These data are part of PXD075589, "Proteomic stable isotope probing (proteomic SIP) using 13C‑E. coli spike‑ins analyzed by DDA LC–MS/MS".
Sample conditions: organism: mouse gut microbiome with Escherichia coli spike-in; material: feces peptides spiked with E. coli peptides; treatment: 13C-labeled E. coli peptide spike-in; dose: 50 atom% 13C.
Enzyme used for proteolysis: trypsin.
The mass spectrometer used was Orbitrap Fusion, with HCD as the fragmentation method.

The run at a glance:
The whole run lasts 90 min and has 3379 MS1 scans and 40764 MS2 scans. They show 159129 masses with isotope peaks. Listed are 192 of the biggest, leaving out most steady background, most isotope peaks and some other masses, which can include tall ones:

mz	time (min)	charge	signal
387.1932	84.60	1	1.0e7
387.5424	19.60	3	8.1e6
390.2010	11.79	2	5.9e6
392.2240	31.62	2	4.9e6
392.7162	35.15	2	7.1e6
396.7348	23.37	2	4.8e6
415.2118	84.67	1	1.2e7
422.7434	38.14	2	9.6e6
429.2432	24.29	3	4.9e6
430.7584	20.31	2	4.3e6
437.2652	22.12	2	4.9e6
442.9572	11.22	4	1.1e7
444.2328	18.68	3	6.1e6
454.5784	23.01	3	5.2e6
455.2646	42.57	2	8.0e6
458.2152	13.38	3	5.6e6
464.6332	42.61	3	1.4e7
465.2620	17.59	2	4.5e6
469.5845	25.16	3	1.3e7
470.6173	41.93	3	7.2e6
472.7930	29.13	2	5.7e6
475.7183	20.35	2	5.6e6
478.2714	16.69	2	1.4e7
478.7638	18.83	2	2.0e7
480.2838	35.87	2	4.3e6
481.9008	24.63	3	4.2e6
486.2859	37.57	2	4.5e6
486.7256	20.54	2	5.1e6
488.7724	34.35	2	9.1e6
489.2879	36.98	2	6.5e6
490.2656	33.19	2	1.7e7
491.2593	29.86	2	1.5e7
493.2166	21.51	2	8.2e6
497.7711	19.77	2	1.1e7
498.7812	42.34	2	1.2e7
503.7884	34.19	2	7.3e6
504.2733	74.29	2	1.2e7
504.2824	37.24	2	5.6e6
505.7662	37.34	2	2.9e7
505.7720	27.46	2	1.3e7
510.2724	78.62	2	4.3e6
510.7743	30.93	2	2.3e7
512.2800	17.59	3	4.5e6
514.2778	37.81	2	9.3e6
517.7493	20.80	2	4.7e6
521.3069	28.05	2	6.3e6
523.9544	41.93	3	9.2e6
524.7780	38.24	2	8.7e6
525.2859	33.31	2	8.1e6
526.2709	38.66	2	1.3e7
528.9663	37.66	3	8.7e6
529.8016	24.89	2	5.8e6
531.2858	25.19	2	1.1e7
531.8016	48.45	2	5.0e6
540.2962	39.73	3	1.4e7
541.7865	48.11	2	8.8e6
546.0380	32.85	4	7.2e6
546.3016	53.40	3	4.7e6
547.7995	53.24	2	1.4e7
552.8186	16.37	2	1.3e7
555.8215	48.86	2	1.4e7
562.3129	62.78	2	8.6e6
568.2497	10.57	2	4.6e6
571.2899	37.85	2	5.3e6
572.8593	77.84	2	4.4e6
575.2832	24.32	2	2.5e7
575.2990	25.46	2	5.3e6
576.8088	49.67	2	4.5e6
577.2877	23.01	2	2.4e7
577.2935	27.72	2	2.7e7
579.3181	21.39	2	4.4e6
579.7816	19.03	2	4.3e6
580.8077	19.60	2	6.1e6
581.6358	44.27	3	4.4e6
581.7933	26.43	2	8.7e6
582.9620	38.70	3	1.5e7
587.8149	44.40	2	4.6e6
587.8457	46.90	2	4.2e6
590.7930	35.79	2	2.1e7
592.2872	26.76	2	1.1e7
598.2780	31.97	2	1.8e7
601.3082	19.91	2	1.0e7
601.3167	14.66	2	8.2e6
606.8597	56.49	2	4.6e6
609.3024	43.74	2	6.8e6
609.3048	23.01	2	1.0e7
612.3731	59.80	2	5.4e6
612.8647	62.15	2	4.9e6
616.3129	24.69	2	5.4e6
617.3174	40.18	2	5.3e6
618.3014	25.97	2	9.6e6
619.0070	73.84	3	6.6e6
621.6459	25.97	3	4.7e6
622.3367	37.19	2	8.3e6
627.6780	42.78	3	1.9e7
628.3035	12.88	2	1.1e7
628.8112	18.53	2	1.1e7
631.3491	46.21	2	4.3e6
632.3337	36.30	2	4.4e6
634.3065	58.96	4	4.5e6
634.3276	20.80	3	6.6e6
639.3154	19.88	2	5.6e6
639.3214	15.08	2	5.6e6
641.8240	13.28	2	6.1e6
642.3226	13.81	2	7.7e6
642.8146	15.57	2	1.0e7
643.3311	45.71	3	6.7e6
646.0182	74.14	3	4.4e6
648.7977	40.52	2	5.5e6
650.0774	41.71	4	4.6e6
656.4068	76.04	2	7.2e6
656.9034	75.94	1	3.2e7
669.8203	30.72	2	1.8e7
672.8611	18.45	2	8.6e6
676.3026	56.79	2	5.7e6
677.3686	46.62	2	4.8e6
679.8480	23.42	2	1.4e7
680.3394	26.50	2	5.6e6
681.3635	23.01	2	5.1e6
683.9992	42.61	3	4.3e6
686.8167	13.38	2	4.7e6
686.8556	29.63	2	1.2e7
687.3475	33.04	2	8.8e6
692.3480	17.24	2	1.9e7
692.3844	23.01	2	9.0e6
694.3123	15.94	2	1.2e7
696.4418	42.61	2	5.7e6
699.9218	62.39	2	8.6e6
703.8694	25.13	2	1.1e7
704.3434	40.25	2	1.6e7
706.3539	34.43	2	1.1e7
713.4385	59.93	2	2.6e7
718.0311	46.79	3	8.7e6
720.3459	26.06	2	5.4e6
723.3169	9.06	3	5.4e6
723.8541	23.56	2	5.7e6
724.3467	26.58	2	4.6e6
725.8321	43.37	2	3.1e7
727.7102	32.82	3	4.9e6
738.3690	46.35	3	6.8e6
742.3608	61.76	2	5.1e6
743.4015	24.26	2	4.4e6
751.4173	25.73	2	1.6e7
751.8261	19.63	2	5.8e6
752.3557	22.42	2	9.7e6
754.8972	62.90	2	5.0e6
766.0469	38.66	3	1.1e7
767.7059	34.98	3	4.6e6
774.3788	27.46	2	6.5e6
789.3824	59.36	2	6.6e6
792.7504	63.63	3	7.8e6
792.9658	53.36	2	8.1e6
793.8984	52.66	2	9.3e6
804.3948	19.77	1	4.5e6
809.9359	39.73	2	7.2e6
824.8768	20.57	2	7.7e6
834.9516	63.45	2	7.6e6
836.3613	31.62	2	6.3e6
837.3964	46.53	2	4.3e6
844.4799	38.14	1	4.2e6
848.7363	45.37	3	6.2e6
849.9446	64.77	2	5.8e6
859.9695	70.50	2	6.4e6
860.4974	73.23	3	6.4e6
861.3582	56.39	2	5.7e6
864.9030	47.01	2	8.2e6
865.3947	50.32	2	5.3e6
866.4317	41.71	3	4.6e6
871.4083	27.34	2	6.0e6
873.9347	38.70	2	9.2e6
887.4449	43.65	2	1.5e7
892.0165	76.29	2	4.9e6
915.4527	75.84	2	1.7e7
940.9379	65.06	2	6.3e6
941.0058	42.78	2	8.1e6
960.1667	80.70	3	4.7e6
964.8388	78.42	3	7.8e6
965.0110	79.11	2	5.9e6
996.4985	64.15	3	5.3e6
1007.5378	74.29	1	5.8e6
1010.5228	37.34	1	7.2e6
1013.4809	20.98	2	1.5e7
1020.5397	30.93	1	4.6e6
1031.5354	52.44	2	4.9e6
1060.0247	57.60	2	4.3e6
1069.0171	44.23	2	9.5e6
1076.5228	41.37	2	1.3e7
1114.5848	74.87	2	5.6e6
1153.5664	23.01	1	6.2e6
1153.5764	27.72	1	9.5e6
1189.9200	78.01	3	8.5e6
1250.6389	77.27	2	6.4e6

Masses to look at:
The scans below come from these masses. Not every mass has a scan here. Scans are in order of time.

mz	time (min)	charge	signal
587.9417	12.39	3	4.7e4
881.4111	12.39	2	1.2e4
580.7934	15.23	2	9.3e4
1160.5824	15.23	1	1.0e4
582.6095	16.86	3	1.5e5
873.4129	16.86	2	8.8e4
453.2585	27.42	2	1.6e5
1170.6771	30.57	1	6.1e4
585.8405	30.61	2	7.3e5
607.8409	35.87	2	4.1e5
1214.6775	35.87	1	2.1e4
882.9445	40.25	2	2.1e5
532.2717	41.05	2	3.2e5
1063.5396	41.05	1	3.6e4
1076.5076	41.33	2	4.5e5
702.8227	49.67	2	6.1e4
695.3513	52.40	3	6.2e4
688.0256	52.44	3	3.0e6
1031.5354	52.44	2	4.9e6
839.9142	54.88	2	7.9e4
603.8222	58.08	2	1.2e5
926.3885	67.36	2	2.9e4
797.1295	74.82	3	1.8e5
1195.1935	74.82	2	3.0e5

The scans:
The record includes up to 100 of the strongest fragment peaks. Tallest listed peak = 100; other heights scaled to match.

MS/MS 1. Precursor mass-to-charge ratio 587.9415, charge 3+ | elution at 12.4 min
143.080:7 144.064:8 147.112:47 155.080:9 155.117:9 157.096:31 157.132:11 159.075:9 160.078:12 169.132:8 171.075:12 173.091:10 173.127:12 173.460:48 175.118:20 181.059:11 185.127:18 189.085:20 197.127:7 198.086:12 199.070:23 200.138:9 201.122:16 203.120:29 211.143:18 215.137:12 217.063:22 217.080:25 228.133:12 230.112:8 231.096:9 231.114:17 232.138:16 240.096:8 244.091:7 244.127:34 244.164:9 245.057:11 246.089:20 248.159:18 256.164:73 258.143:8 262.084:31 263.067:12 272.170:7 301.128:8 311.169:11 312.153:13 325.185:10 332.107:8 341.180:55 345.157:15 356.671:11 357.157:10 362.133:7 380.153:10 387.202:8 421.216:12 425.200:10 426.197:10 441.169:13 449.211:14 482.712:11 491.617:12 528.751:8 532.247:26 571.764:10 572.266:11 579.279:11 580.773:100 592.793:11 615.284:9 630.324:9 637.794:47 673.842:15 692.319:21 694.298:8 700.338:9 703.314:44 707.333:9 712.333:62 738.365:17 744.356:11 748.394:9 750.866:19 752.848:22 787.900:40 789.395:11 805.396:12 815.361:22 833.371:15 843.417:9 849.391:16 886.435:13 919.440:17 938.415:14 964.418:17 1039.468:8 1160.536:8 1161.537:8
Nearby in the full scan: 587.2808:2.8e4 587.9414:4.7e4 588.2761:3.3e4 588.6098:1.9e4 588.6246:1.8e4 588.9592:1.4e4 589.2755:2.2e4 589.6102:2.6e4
Annotated peaks: 147.112 -> y1, 198.086 -> b2-CH4SO, 245.057 -> b2-NH3, 248.159 -> y2, 262.084 -> b2, 528.751 -> y9 2+, 579.279 -> y10 2+, 692.319 -> y6, 700.338 -> y12 2+, 750.866 -> y13 2+, 805.396 -> y7, 919.440 -> y8, 1039.468 -> y9-NH3
Putative peptide: M(+15.99)NTEITHNLNENSTK (90%)

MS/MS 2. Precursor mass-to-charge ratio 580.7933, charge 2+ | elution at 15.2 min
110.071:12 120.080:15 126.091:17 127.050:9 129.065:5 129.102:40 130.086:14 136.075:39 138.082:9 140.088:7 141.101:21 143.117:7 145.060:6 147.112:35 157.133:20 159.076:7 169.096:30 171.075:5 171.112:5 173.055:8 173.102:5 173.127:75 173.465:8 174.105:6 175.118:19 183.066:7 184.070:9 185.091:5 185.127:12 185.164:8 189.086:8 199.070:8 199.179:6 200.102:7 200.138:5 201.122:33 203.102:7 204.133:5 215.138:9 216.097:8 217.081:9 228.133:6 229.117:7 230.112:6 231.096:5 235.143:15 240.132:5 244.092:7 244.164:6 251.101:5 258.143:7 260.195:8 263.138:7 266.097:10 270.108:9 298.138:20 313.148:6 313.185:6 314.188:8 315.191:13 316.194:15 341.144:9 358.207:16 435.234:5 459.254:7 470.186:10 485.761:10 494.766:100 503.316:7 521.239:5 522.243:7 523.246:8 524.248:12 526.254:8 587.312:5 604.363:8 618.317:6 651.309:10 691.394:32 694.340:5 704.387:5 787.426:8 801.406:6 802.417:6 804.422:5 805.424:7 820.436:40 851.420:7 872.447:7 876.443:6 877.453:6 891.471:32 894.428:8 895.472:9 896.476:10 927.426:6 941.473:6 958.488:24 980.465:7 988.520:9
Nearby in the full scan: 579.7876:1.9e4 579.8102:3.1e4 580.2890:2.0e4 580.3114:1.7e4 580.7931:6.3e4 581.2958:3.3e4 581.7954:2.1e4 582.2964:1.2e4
Annotated peaks: 129.102 -> y1-H2O, 130.086 -> y1-NH3, 145.060 -> a2, 147.112 -> y1, 173.055 -> b2, 260.195 -> y2, 270.108 -> b3, 298.138 -> int PAE, 313.148 -> a4, 341.144 -> b4, 470.186 -> b5, 485.761 -> y10-H2O 2+, 494.766 -> y10 2+, 503.316 -> y5, 604.363 -> y6, 691.394 -> y7, 820.436 -> y8, 891.471 -> y9, 988.520 -> y10
Putative peptide: GDPAESTTAAIK (99%)

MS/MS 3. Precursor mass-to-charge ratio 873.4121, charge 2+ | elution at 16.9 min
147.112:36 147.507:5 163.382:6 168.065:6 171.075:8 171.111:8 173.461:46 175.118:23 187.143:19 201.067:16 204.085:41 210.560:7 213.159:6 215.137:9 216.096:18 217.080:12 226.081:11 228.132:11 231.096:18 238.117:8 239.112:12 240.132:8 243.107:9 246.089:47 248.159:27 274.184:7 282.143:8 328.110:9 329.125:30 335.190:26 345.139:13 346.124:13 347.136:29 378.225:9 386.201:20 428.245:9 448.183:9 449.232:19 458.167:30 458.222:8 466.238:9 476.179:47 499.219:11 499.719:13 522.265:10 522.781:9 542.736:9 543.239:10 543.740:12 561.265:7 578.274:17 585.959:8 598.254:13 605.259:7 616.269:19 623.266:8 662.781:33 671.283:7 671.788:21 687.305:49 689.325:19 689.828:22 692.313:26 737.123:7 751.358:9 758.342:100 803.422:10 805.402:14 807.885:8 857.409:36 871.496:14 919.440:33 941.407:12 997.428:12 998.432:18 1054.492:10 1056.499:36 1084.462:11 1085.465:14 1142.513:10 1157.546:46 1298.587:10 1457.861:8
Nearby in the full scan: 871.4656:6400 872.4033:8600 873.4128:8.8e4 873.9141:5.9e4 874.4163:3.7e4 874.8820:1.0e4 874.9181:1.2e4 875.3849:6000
Against scan 1, the neutral mass is about 15.99 Da lighter. The peaks in common include scan 1's y1, y2, y6, y7 and y8. Moved by the same mass: scan 1's b2 to 246.089.
Annotated peaks: 147.112 -> y1, 246.089 -> b2, 248.159 -> y2, 329.125 -> b3-H2O, 335.190 -> y3, 345.139 -> int NTE, 347.136 -> b3, 448.183 -> a4, 449.232 -> y4, 458.167 -> b4-H2O, 458.222 -> int NTEI, 466.238 -> int ITHN, 476.179 -> b4, 578.274 -> y5, 692.313 -> y6, 805.402 -> y7, 807.885 -> y14 2+, 919.440 -> y8, 941.407 -> b8, 1054.492 -> b9, 1056.499 -> y9, 1157.546 -> y10
Putative peptide: MNTEITHNLNENSTK (99%)

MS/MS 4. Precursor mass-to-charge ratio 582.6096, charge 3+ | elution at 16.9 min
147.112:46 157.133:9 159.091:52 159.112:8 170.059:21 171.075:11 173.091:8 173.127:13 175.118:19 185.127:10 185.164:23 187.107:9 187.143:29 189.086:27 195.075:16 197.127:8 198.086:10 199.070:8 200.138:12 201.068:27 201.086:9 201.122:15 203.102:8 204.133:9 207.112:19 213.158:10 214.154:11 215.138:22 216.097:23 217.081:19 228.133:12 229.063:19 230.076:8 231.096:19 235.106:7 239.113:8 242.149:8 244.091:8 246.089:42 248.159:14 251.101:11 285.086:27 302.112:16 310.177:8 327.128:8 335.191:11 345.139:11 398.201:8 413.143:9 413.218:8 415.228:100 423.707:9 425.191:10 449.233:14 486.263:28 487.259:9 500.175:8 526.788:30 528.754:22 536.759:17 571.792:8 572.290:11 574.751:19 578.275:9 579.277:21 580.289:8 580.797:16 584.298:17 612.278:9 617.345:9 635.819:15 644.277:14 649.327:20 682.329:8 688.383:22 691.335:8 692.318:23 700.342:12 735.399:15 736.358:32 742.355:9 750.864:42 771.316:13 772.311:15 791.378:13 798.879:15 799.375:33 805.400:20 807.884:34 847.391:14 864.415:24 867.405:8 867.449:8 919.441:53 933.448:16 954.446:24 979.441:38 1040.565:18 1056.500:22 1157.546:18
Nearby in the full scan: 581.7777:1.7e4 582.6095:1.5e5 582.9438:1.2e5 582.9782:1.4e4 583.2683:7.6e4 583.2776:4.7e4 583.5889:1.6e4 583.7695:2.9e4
Same neutral mass as scan 3, at another charge and at about the same time. Shared peaks include that scan's y4, y5, y6, y7, y8, y9, y10 and y14 2+.
Annotated peaks: 147.112 -> y1, 229.063 -> b2-NH3, 246.089 -> b2, 248.159 -> y2, 327.128 -> int NTE-H2O, 335.191 -> y3, 345.139 -> int NTE, 449.233 -> y4, 528.754 -> y9 2+, 578.275 -> y5, 579.277 -> y10 2+, 635.819 -> y11 2+, 691.335 -> y12-H2O 2+, 692.318 -> y6, 700.342 -> y12 2+, 742.355 -> y13-NH3 2+, 750.864 -> y13 2+, 798.879 -> y14-H2O 2+, 799.375 -> y14-NH3 2+, 805.400 -> y7, 807.884 -> y14 2+, 919.441 -> y8, 1056.500 -> y9, 1157.546 -> y10
Putative peptide: MNTEITHNLNENSTK (99%)

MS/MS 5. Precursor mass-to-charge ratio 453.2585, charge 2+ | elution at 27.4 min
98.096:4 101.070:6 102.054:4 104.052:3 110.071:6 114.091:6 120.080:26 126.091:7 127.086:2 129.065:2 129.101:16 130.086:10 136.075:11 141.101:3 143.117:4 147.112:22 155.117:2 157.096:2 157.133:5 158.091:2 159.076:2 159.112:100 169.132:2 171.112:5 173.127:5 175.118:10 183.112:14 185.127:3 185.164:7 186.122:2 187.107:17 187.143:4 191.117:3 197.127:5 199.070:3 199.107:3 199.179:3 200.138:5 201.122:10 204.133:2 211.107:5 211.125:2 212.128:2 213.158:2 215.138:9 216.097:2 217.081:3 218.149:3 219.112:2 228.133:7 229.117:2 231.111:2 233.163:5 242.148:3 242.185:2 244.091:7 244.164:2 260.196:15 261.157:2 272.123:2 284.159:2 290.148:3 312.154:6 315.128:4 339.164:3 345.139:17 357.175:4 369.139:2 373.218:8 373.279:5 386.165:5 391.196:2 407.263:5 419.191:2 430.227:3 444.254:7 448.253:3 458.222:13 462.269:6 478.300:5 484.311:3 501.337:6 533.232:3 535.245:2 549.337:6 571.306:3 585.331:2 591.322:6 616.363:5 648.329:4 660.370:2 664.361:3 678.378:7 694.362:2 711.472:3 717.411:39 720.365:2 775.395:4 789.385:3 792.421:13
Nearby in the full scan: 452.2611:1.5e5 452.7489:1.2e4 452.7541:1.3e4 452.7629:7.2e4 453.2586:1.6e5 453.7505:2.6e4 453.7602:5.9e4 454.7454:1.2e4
Annotated peaks: 102.054 -> imm. E, 120.080 -> imm. F, 129.101 -> y1-H2O, 130.086 -> y1-NH3, 147.112 -> y1, 200.138 -> a2, 211.107 -> b2-NH3, 228.133 -> b2, 242.185 -> y2-H2O, 260.196 -> y2, 272.123 -> int EAA, 290.148 -> int AAF, 315.128 -> int NEA, 339.164 -> b3-H2O, 357.175 -> b3, 386.165 -> int NEAA, 407.263 -> y3, 419.191 -> int EAAF, 444.254 -> precursor-H2O 2+, 478.300 -> y4, 549.337 -> y5, 660.370 -> y6-H2O, 678.378 -> y6, 775.395 -> y7-NH3, 792.421 -> y7
Putative peptide: INEAAFIK (99%)

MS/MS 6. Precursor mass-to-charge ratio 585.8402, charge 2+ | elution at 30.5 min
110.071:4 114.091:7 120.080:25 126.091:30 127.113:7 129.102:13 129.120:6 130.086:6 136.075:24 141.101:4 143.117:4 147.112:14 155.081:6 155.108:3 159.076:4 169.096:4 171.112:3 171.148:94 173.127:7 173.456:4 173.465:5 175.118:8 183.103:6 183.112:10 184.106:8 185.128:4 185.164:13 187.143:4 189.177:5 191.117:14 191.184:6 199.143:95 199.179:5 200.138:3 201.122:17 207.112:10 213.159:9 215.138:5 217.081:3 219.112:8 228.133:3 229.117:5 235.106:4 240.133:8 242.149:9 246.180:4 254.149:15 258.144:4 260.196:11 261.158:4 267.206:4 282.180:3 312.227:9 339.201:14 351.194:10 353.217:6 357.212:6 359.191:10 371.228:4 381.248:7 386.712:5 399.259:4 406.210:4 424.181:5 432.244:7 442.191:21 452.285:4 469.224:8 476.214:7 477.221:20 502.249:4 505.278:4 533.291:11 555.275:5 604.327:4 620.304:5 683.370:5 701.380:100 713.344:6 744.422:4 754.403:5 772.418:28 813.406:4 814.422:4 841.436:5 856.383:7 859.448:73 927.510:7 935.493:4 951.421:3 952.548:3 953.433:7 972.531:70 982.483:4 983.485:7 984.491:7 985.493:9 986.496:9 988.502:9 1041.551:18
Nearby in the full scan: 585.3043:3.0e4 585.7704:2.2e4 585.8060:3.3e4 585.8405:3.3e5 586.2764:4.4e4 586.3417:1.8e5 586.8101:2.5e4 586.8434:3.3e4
Annotated peaks: 129.102 -> y1-H2O, 130.086 -> y1-NH3, 141.101 -> int AP-CO, 147.112 -> y1, 159.076 -> int SA, 169.096 -> int AP, 171.148 -> a2, 173.127 -> int IS-CO, 183.112 -> int IS-H2O, 185.164 -> int VI-CO, 199.143 -> b2, 201.122 -> int IS, 213.159 -> int VI, 229.117 -> int DI, 240.133 -> int APA, 260.196 -> y2, 312.227 -> b3, 351.194 -> y7 2+, 357.212 -> y3-H2O, 371.228 -> int VISA, 381.248 -> b4-H2O, 386.712 -> y8 2+, 399.259 -> b4, 432.244 -> y4, 442.191 -> int PATGD, 452.285 -> b5-H2O, 533.291 -> y5, 555.275 -> int PATGDI, 604.327 -> y6, 683.370 -> y7-H2O, 701.380 -> y7, 754.403 -> y8-H2O, 772.418 -> y8, 841.436 -> y9-H2O, 859.448 -> y9, 972.531 -> y10
Putative peptide: VVISAPATGDIK (99%)

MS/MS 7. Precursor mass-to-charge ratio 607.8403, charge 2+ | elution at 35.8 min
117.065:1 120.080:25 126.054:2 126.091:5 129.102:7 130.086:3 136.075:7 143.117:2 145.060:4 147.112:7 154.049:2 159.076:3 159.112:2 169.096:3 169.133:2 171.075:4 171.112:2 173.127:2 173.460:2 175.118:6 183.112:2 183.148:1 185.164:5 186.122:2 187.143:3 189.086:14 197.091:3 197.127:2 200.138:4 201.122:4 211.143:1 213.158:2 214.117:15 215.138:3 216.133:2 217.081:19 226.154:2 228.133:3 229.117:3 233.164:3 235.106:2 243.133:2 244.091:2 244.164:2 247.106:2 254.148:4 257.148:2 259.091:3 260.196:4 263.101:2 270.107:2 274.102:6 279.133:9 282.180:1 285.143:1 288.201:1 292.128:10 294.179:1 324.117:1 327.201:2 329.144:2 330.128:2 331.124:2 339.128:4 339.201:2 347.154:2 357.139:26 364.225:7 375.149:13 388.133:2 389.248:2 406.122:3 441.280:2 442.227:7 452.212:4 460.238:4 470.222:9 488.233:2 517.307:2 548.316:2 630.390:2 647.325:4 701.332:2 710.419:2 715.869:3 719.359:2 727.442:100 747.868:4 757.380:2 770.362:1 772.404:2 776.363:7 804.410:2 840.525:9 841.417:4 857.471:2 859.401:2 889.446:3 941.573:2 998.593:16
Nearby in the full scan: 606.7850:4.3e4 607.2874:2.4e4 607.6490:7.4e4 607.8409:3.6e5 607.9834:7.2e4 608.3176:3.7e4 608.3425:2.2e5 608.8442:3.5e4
Annotated peaks: 159.076 -> int GT, 175.118 -> y1, 183.148 -> int IP-CO, 187.143 -> int TI-CO, 189.086 -> a2, 197.127 -> int TI-H2O, 211.143 -> int IP, 215.138 -> int TI, 217.081 -> b2, 274.102 -> b3, 288.201 -> y2, 339.201 -> int PLQ, 347.154 -> a4, 357.139 -> b4-H2O, 364.225 -> y6 2+, 375.149 -> b4, 389.248 -> y3, 460.238 -> a5, 470.222 -> b5-H2O, 488.233 -> b5, 517.307 -> y4, 630.390 -> y5, 710.419 -> y6-NH3, 727.442 -> y6, 840.525 -> y7, 941.573 -> y8, 998.593 -> y9
Putative peptide: SEGTIPLQTLR (99%)

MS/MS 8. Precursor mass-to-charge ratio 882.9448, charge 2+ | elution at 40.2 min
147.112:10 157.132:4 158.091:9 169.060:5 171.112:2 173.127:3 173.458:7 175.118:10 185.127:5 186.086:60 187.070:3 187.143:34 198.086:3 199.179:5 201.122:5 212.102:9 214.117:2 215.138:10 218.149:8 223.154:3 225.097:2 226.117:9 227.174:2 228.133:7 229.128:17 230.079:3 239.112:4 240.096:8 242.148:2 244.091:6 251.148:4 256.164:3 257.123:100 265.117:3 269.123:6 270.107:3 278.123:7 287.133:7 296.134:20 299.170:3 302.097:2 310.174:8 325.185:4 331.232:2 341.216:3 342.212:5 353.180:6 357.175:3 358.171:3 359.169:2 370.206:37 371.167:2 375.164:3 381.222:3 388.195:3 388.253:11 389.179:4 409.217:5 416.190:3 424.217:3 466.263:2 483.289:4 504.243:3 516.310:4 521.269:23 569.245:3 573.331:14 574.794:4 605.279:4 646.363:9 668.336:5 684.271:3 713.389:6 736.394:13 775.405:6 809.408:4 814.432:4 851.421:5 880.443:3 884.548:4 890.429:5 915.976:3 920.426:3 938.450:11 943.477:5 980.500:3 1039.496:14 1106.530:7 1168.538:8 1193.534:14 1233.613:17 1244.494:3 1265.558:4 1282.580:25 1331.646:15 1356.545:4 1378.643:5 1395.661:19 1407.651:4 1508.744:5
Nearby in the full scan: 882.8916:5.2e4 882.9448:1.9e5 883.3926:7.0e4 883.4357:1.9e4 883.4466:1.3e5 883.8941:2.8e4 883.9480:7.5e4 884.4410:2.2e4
Annotated peaks: 147.112 -> y1, 157.132 -> int AI-CO, 158.091 -> a2, 169.060 -> b2-NH3, 171.112 -> int GL, 185.127 -> int AI, 186.086 -> b2, 199.179 -> int II-CO, 201.122 -> y2-NH3, 218.149 -> y2, 227.174 -> int II, 228.133 -> int IN, 229.128 -> a3, 239.112 -> b3-H2O, 240.096 -> b3-NH3, 242.148 -> int GLA, 244.091 -> int NE, 256.164 -> int AAI, 257.123 -> b3, 299.170 -> int QGL, 331.232 -> y3, 341.216 -> int IIN, 342.212 -> a4, 353.180 -> b4-NH3, 357.175 -> int INE, 370.206 -> b4, 388.253 -> y4, 466.263 -> b5-NH3, 483.289 -> b5, 516.310 -> y5, 573.331 -> y6, 736.394 -> y7, 809.408 -> b8-H2O, 851.421 -> y8, 938.450 -> y9, 1039.496 -> y10, 1168.538 -> y11, 1265.558 -> y12-NH3, 1282.580 -> y12, 1378.643 -> y13-NH3, 1395.661 -> y13, 1508.744 -> y14
Putative peptide: NAAIINETSDYGQGLAK (99%)

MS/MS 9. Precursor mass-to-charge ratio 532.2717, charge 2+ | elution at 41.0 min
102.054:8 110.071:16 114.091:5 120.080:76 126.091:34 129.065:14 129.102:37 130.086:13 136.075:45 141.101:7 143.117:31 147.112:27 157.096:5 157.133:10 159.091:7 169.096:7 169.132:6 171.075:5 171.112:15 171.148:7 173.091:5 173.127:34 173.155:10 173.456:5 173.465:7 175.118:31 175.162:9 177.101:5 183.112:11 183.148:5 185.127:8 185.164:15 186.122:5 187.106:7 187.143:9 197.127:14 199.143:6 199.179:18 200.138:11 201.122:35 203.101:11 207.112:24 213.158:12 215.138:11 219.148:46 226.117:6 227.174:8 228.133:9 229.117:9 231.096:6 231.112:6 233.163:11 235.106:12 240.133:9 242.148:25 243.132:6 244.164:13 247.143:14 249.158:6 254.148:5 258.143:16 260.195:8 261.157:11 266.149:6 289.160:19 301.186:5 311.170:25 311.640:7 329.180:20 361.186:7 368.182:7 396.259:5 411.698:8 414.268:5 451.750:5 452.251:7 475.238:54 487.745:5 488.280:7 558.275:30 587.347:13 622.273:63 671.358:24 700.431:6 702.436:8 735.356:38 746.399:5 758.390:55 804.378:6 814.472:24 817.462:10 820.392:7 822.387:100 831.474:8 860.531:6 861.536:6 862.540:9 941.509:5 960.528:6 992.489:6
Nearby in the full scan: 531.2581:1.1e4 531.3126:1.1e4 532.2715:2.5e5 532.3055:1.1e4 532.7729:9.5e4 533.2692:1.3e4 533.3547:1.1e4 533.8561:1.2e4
Annotated peaks: 129.065 -> b2, 159.091 -> imm. W, 175.118 -> y1, 240.133 -> int GLS-H2O, 242.148 -> b3, 258.143 -> int GLS, 289.160 -> y2, 301.186 -> a4, 311.170 -> b4-H2O, 311.640 -> y4 2+, 329.180 -> b4, 368.182 -> y5 2+, 411.698 -> y6 2+, 475.238 -> y3, 487.745 -> y8-H2O 2+, 558.275 -> y4-CH4SO, 622.273 -> y4, 671.358 -> y5-CH4SO, 735.356 -> y5, 758.390 -> y6-CH4SO, 804.378 -> y6-H2O, 822.387 -> y6, 992.489 -> y8
Putative peptide: AGLSLM(+15.99)WNR (99%)

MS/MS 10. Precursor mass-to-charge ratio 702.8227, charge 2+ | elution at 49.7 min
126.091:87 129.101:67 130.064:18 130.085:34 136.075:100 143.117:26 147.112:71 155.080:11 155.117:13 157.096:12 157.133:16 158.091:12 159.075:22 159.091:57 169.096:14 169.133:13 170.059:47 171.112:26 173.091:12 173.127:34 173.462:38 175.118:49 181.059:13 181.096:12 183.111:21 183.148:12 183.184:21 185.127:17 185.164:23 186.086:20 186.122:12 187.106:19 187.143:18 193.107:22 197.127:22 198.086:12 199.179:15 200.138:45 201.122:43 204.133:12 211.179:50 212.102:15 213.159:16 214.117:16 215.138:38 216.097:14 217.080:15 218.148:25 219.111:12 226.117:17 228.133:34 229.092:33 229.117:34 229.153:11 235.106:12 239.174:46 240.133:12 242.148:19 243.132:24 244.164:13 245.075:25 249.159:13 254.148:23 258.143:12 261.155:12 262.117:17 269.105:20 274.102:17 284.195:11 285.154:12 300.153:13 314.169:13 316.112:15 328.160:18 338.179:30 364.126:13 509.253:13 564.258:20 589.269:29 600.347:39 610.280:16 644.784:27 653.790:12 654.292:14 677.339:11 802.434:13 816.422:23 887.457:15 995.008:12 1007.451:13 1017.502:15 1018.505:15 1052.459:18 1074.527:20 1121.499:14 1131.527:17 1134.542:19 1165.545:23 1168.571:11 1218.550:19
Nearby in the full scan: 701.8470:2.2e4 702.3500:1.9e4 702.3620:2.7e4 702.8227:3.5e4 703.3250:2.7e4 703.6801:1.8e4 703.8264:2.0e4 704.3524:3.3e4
Annotated peaks: 129.101 -> y1-H2O, 130.085 -> y1-NH3, 147.112 -> y1, 159.091 -> imm. W, 200.138 -> y2-H2O, 201.122 -> y2-NH3, 218.148 -> y2, 564.258 -> y4, 677.339 -> y5, 1007.451 -> y8, 1121.499 -> y9, 1218.550 -> y10
Putative peptide: WPNTNDIC(+57.02)WAK (90%)

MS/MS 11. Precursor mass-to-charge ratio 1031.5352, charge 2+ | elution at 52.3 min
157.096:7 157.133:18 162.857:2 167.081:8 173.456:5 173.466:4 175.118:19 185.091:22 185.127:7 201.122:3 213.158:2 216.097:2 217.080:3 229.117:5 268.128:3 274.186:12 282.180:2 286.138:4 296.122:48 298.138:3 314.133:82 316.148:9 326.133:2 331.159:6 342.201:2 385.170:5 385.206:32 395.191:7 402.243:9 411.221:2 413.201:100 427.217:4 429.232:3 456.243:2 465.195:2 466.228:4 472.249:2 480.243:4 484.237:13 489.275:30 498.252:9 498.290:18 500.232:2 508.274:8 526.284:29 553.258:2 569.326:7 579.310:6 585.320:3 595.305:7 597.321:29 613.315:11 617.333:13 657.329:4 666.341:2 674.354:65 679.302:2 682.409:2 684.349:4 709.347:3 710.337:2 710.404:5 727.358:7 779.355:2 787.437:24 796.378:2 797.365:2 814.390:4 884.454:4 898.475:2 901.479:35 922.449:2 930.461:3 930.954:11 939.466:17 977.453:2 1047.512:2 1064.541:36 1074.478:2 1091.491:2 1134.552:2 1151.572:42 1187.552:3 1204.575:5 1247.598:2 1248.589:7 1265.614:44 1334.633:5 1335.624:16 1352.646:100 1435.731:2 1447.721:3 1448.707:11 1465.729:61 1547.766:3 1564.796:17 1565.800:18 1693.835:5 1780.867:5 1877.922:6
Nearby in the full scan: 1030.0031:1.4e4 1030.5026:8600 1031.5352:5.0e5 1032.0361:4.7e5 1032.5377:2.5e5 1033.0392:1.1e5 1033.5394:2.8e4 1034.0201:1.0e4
Annotated peaks: 157.096 -> int PS-CO, 157.133 -> a2, 167.081 -> int PS-H2O, 175.118 -> y1, 185.091 -> int PS, 185.127 -> b2, 201.122 -> int LS, 213.158 -> int VL, 216.097 -> int QS, 217.080 -> int SE, 229.117 -> int EV, 274.186 -> y2, 282.180 -> b3, 296.122 -> int PSE-H2O, 298.138 -> int SEV-H2O, 314.133 -> int PSE, 316.148 -> int SEV, 342.201 -> int EVL, 402.243 -> y3, 413.201 -> int PSEV, 427.217 -> int IPSE, 429.232 -> int SEVL, 472.249 -> y4-NH3, 480.243 -> b5-H2O, 489.275 -> y4, 498.252 -> b5, 526.284 -> int PSEVL, 569.326 -> a6, 579.310 -> b6-H2O, 597.321 -> b6, 613.315 -> int PSEVLS, 617.333 -> y5, 657.329 -> y6-NH3, 674.354 -> y6, 682.409 -> a7, 710.404 -> b7, 787.437 -> y7, 884.454 -> y8-NH3, 901.479 -> y8, 930.461 -> y17-H2O 2+, 930.954 -> y17-NH3 2+, 939.466 -> y17 2+, 1047.512 -> y9-NH3, 1064.541 -> y9, 1134.552 -> y10-NH3, 1151.572 -> y10, 1247.598 -> y11-H2O, 1248.589 -> y11-NH3, 1265.614 -> y11, 1334.633 -> y12-H2O, 1335.624 -> y12-NH3, 1352.646 -> y12, 1447.721 -> y13-H2O, 1448.707 -> y13-NH3, 1465.729 -> y13, 1547.766 -> y14-NH3, 1564.796 -> y14, 1565.800 -> y14 isotope, 1693.835 -> y15, 1780.867 -> y16, 1877.922 -> y17
Putative peptide: AIPSEVLSNSYNLGQSQVR (99%)

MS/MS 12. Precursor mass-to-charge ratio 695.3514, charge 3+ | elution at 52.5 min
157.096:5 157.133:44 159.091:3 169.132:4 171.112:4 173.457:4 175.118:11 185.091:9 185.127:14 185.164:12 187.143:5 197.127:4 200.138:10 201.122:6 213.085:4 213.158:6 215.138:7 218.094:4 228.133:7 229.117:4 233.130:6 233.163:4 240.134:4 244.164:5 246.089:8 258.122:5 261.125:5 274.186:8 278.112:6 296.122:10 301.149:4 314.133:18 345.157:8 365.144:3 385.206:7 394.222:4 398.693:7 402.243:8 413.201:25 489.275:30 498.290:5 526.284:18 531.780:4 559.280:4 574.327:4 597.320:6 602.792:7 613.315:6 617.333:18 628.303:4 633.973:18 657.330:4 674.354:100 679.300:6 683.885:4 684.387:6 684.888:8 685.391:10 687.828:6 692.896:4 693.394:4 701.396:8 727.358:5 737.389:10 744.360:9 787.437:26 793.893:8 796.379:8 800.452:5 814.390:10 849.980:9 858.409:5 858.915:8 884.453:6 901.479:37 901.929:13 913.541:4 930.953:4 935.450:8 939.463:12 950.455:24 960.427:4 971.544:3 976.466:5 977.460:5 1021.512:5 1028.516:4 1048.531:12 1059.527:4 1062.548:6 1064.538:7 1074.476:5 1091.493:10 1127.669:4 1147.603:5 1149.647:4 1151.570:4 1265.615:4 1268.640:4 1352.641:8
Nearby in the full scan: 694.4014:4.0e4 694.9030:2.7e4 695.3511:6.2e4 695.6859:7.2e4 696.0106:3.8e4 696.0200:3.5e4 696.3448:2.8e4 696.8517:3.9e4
Annotated peaks: none
Putative peptide: unidentified

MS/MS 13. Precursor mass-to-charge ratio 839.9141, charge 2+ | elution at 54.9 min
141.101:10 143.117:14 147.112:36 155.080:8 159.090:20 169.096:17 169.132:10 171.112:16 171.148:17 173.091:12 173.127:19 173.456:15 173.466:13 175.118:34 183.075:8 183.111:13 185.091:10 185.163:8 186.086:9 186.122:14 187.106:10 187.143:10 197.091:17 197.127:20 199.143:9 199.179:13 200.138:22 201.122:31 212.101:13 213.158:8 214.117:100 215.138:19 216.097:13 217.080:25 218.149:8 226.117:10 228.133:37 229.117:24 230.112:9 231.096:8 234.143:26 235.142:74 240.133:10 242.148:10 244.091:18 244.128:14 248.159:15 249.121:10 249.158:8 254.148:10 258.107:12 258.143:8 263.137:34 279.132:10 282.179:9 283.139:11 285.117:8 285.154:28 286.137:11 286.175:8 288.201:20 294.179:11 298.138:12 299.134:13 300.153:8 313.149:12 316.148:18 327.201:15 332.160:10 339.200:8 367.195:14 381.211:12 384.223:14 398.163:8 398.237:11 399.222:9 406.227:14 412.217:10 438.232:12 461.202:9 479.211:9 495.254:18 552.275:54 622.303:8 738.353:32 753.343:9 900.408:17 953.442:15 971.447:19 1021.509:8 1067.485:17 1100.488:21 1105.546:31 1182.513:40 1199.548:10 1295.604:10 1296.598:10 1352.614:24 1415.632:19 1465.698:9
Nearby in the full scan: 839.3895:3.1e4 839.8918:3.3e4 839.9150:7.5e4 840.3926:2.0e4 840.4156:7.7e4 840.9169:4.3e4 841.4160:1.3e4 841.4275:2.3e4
Annotated peaks: 147.112 -> y1, 159.090 -> imm. W, 186.122 -> a2, 197.091 -> b2-NH3, 214.117 -> b2, 234.143 -> y2, 285.154 -> int NLG, 286.137 -> int GLD, 327.201 -> b3, 367.195 -> b4-NH3, 381.211 -> y3, 384.223 -> b4, 398.237 -> int NLGL, 399.222 -> int LGLD, 438.232 -> y4, 495.254 -> y5, 552.275 -> y6, 738.353 -> y7, 953.442 -> y9, 1067.485 -> y10, 1182.513 -> y11, 1295.604 -> y12, 1296.598 -> y12 isotope, 1352.614 -> y13, 1465.698 -> y14
Putative peptide: VNLGLDNNTWGGGFSK (99%)

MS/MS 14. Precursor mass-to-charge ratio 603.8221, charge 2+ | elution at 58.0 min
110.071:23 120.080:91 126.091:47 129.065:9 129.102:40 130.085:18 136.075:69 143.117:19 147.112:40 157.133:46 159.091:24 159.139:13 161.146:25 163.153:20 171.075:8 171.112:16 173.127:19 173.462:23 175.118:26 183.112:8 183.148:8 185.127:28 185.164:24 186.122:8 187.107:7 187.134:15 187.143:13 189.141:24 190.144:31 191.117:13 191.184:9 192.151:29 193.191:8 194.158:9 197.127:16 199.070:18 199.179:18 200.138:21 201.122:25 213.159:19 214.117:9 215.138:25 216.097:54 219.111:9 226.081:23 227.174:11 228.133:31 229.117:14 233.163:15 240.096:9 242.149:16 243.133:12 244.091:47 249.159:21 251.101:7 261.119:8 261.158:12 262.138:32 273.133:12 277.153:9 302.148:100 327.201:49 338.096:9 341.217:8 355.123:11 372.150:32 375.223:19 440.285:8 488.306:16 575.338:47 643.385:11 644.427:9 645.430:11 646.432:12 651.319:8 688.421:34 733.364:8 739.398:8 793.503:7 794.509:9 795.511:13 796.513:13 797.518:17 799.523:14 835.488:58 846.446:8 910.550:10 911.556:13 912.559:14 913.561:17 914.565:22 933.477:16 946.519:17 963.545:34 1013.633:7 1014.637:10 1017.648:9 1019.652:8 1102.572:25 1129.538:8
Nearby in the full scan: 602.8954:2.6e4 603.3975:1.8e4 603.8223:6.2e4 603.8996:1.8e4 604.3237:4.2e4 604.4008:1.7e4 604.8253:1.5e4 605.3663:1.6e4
Annotated peaks: 120.080 -> imm. F, 129.102 -> y1-H2O, 130.085 -> y1-NH3, 147.112 -> y1, 216.097 -> a2, 226.081 -> b2-H2O, 244.091 -> b2, 262.138 -> y2, 355.123 -> b3-NH3, 372.150 -> b3, 375.223 -> y3, 488.306 -> y4, 575.338 -> y5, 688.421 -> y6, 835.488 -> y7, 946.519 -> y8-NH3, 963.545 -> y8
Putative peptide: NEQFLSLLDK (99%)

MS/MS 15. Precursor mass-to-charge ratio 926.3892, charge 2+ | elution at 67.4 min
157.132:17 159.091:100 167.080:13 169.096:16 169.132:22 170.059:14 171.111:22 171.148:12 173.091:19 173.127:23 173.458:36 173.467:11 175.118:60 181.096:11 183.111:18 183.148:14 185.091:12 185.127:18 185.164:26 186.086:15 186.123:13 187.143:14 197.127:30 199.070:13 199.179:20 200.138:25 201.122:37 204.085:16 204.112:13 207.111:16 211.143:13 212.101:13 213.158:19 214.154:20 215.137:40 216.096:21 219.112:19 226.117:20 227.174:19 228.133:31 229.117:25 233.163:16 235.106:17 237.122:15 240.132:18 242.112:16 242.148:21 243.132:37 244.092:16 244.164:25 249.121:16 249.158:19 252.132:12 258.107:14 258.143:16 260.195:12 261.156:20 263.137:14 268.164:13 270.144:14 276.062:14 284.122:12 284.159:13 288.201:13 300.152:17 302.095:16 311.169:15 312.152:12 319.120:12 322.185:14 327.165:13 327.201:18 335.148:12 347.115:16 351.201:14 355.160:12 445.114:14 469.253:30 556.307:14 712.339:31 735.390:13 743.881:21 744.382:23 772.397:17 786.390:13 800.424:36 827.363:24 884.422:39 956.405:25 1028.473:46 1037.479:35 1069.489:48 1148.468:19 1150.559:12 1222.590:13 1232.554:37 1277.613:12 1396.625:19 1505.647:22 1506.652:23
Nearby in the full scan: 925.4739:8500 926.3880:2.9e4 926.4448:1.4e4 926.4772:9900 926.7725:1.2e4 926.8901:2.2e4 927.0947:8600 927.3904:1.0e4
Annotated peaks: 159.091 -> imm. W, 175.118 -> y1, 319.120 -> a2, 322.185 -> y2, 347.115 -> b2, 469.253 -> y3, 712.339 -> y5, 827.363 -> y6, 956.405 -> y7, 1069.489 -> y8, 1232.554 -> y9, 1505.647 -> y12, 1506.652 -> y12 isotope
Putative peptide: WC(+57.02)DGTYLEDQDFFR (99%)

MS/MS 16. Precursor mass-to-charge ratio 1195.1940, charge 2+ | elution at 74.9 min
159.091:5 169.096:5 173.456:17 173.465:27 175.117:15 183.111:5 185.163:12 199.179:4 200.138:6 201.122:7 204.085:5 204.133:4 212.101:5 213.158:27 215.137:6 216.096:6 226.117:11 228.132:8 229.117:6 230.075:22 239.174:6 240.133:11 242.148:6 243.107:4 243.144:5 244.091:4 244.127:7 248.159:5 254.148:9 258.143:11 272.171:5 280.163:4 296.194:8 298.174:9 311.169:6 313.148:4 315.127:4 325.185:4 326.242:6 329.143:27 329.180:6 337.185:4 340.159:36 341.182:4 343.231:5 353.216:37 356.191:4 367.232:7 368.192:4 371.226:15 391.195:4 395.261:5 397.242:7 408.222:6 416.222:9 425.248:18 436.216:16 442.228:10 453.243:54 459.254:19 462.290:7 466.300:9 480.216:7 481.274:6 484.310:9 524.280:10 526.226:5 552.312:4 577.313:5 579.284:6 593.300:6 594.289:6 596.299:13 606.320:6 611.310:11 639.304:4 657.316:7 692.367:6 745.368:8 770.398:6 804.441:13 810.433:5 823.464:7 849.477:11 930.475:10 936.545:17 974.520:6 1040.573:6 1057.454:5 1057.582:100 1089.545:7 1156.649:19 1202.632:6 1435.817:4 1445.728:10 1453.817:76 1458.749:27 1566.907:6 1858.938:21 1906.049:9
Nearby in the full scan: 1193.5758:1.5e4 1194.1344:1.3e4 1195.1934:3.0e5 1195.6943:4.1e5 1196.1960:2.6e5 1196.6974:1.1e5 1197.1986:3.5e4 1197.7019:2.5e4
Annotated peaks: 185.163 -> a2, 213.158 -> b2, 226.117 -> int PAG, 240.133 -> int APA, 243.107 -> int AGN, 248.159 -> y2, 254.148 -> int VPG, 280.163 -> int PTV-H2O, 296.194 -> int VVP, 298.174 -> int PTV, 325.185 -> int NIP, 326.242 -> b3, 340.159 -> int PAGN, 343.231 -> y3-H2O, 353.216 -> int VVPG, 356.191 -> int AGNI, 368.192 -> int PGVN, 395.261 -> b4-H2O, 397.242 -> int PTVV, 442.228 -> int VNLD, 453.243 -> int PAGNI, 462.290 -> y4, 466.300 -> b5-H2O, 481.274 -> int PGVNL, 484.310 -> b5, 577.313 -> y5, 596.299 -> int PGVNLD, 804.441 -> y7, 823.464 -> b9, 936.545 -> b10, 1057.582 -> y10, 1156.649 -> y11, 1435.817 -> y14-H2O, 1453.817 -> y14, 1566.907 -> y15, 1906.049 -> y19
Putative peptide: VLISAPAGNIPTVVPGVNLDTLTK (90%)

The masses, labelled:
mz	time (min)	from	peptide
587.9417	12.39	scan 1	M(+15.99)NTEITHNLNENSTK
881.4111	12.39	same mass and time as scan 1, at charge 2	M(+15.99)NTEITHNLNENSTK
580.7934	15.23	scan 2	GDPAESTTAAIK
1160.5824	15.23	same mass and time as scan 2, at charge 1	GDPAESTTAAIK
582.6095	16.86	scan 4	MNTEITHNLNENSTK
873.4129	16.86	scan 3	MNTEITHNLNENSTK
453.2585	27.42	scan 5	INEAAFIK
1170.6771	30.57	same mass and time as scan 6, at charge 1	VVISAPATGDIK
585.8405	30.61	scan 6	VVISAPATGDIK
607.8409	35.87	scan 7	SEGTIPLQTLR
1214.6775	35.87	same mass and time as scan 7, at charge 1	SEGTIPLQTLR
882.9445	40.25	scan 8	NAAIINETSDYGQGLAK
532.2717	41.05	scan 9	AGLSLM(+15.99)WNR
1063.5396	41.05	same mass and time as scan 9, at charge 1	AGLSLM(+15.99)WNR
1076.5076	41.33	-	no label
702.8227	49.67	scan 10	WPNTNDIC(+57.02)WAK
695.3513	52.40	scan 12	no label
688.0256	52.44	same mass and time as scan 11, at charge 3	AIPSEVLSNSYNLGQSQVR
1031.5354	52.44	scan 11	AIPSEVLSNSYNLGQSQVR
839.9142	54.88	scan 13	VNLGLDNNTWGGGFSK
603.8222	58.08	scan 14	NEQFLSLLDK
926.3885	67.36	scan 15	WC(+57.02)DGTYLEDQDFFR
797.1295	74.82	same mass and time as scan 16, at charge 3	VLISAPAGNIPTVVPGVNLDTLTK
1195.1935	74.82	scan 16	VLISAPAGNIPTVVPGVNLDTLTK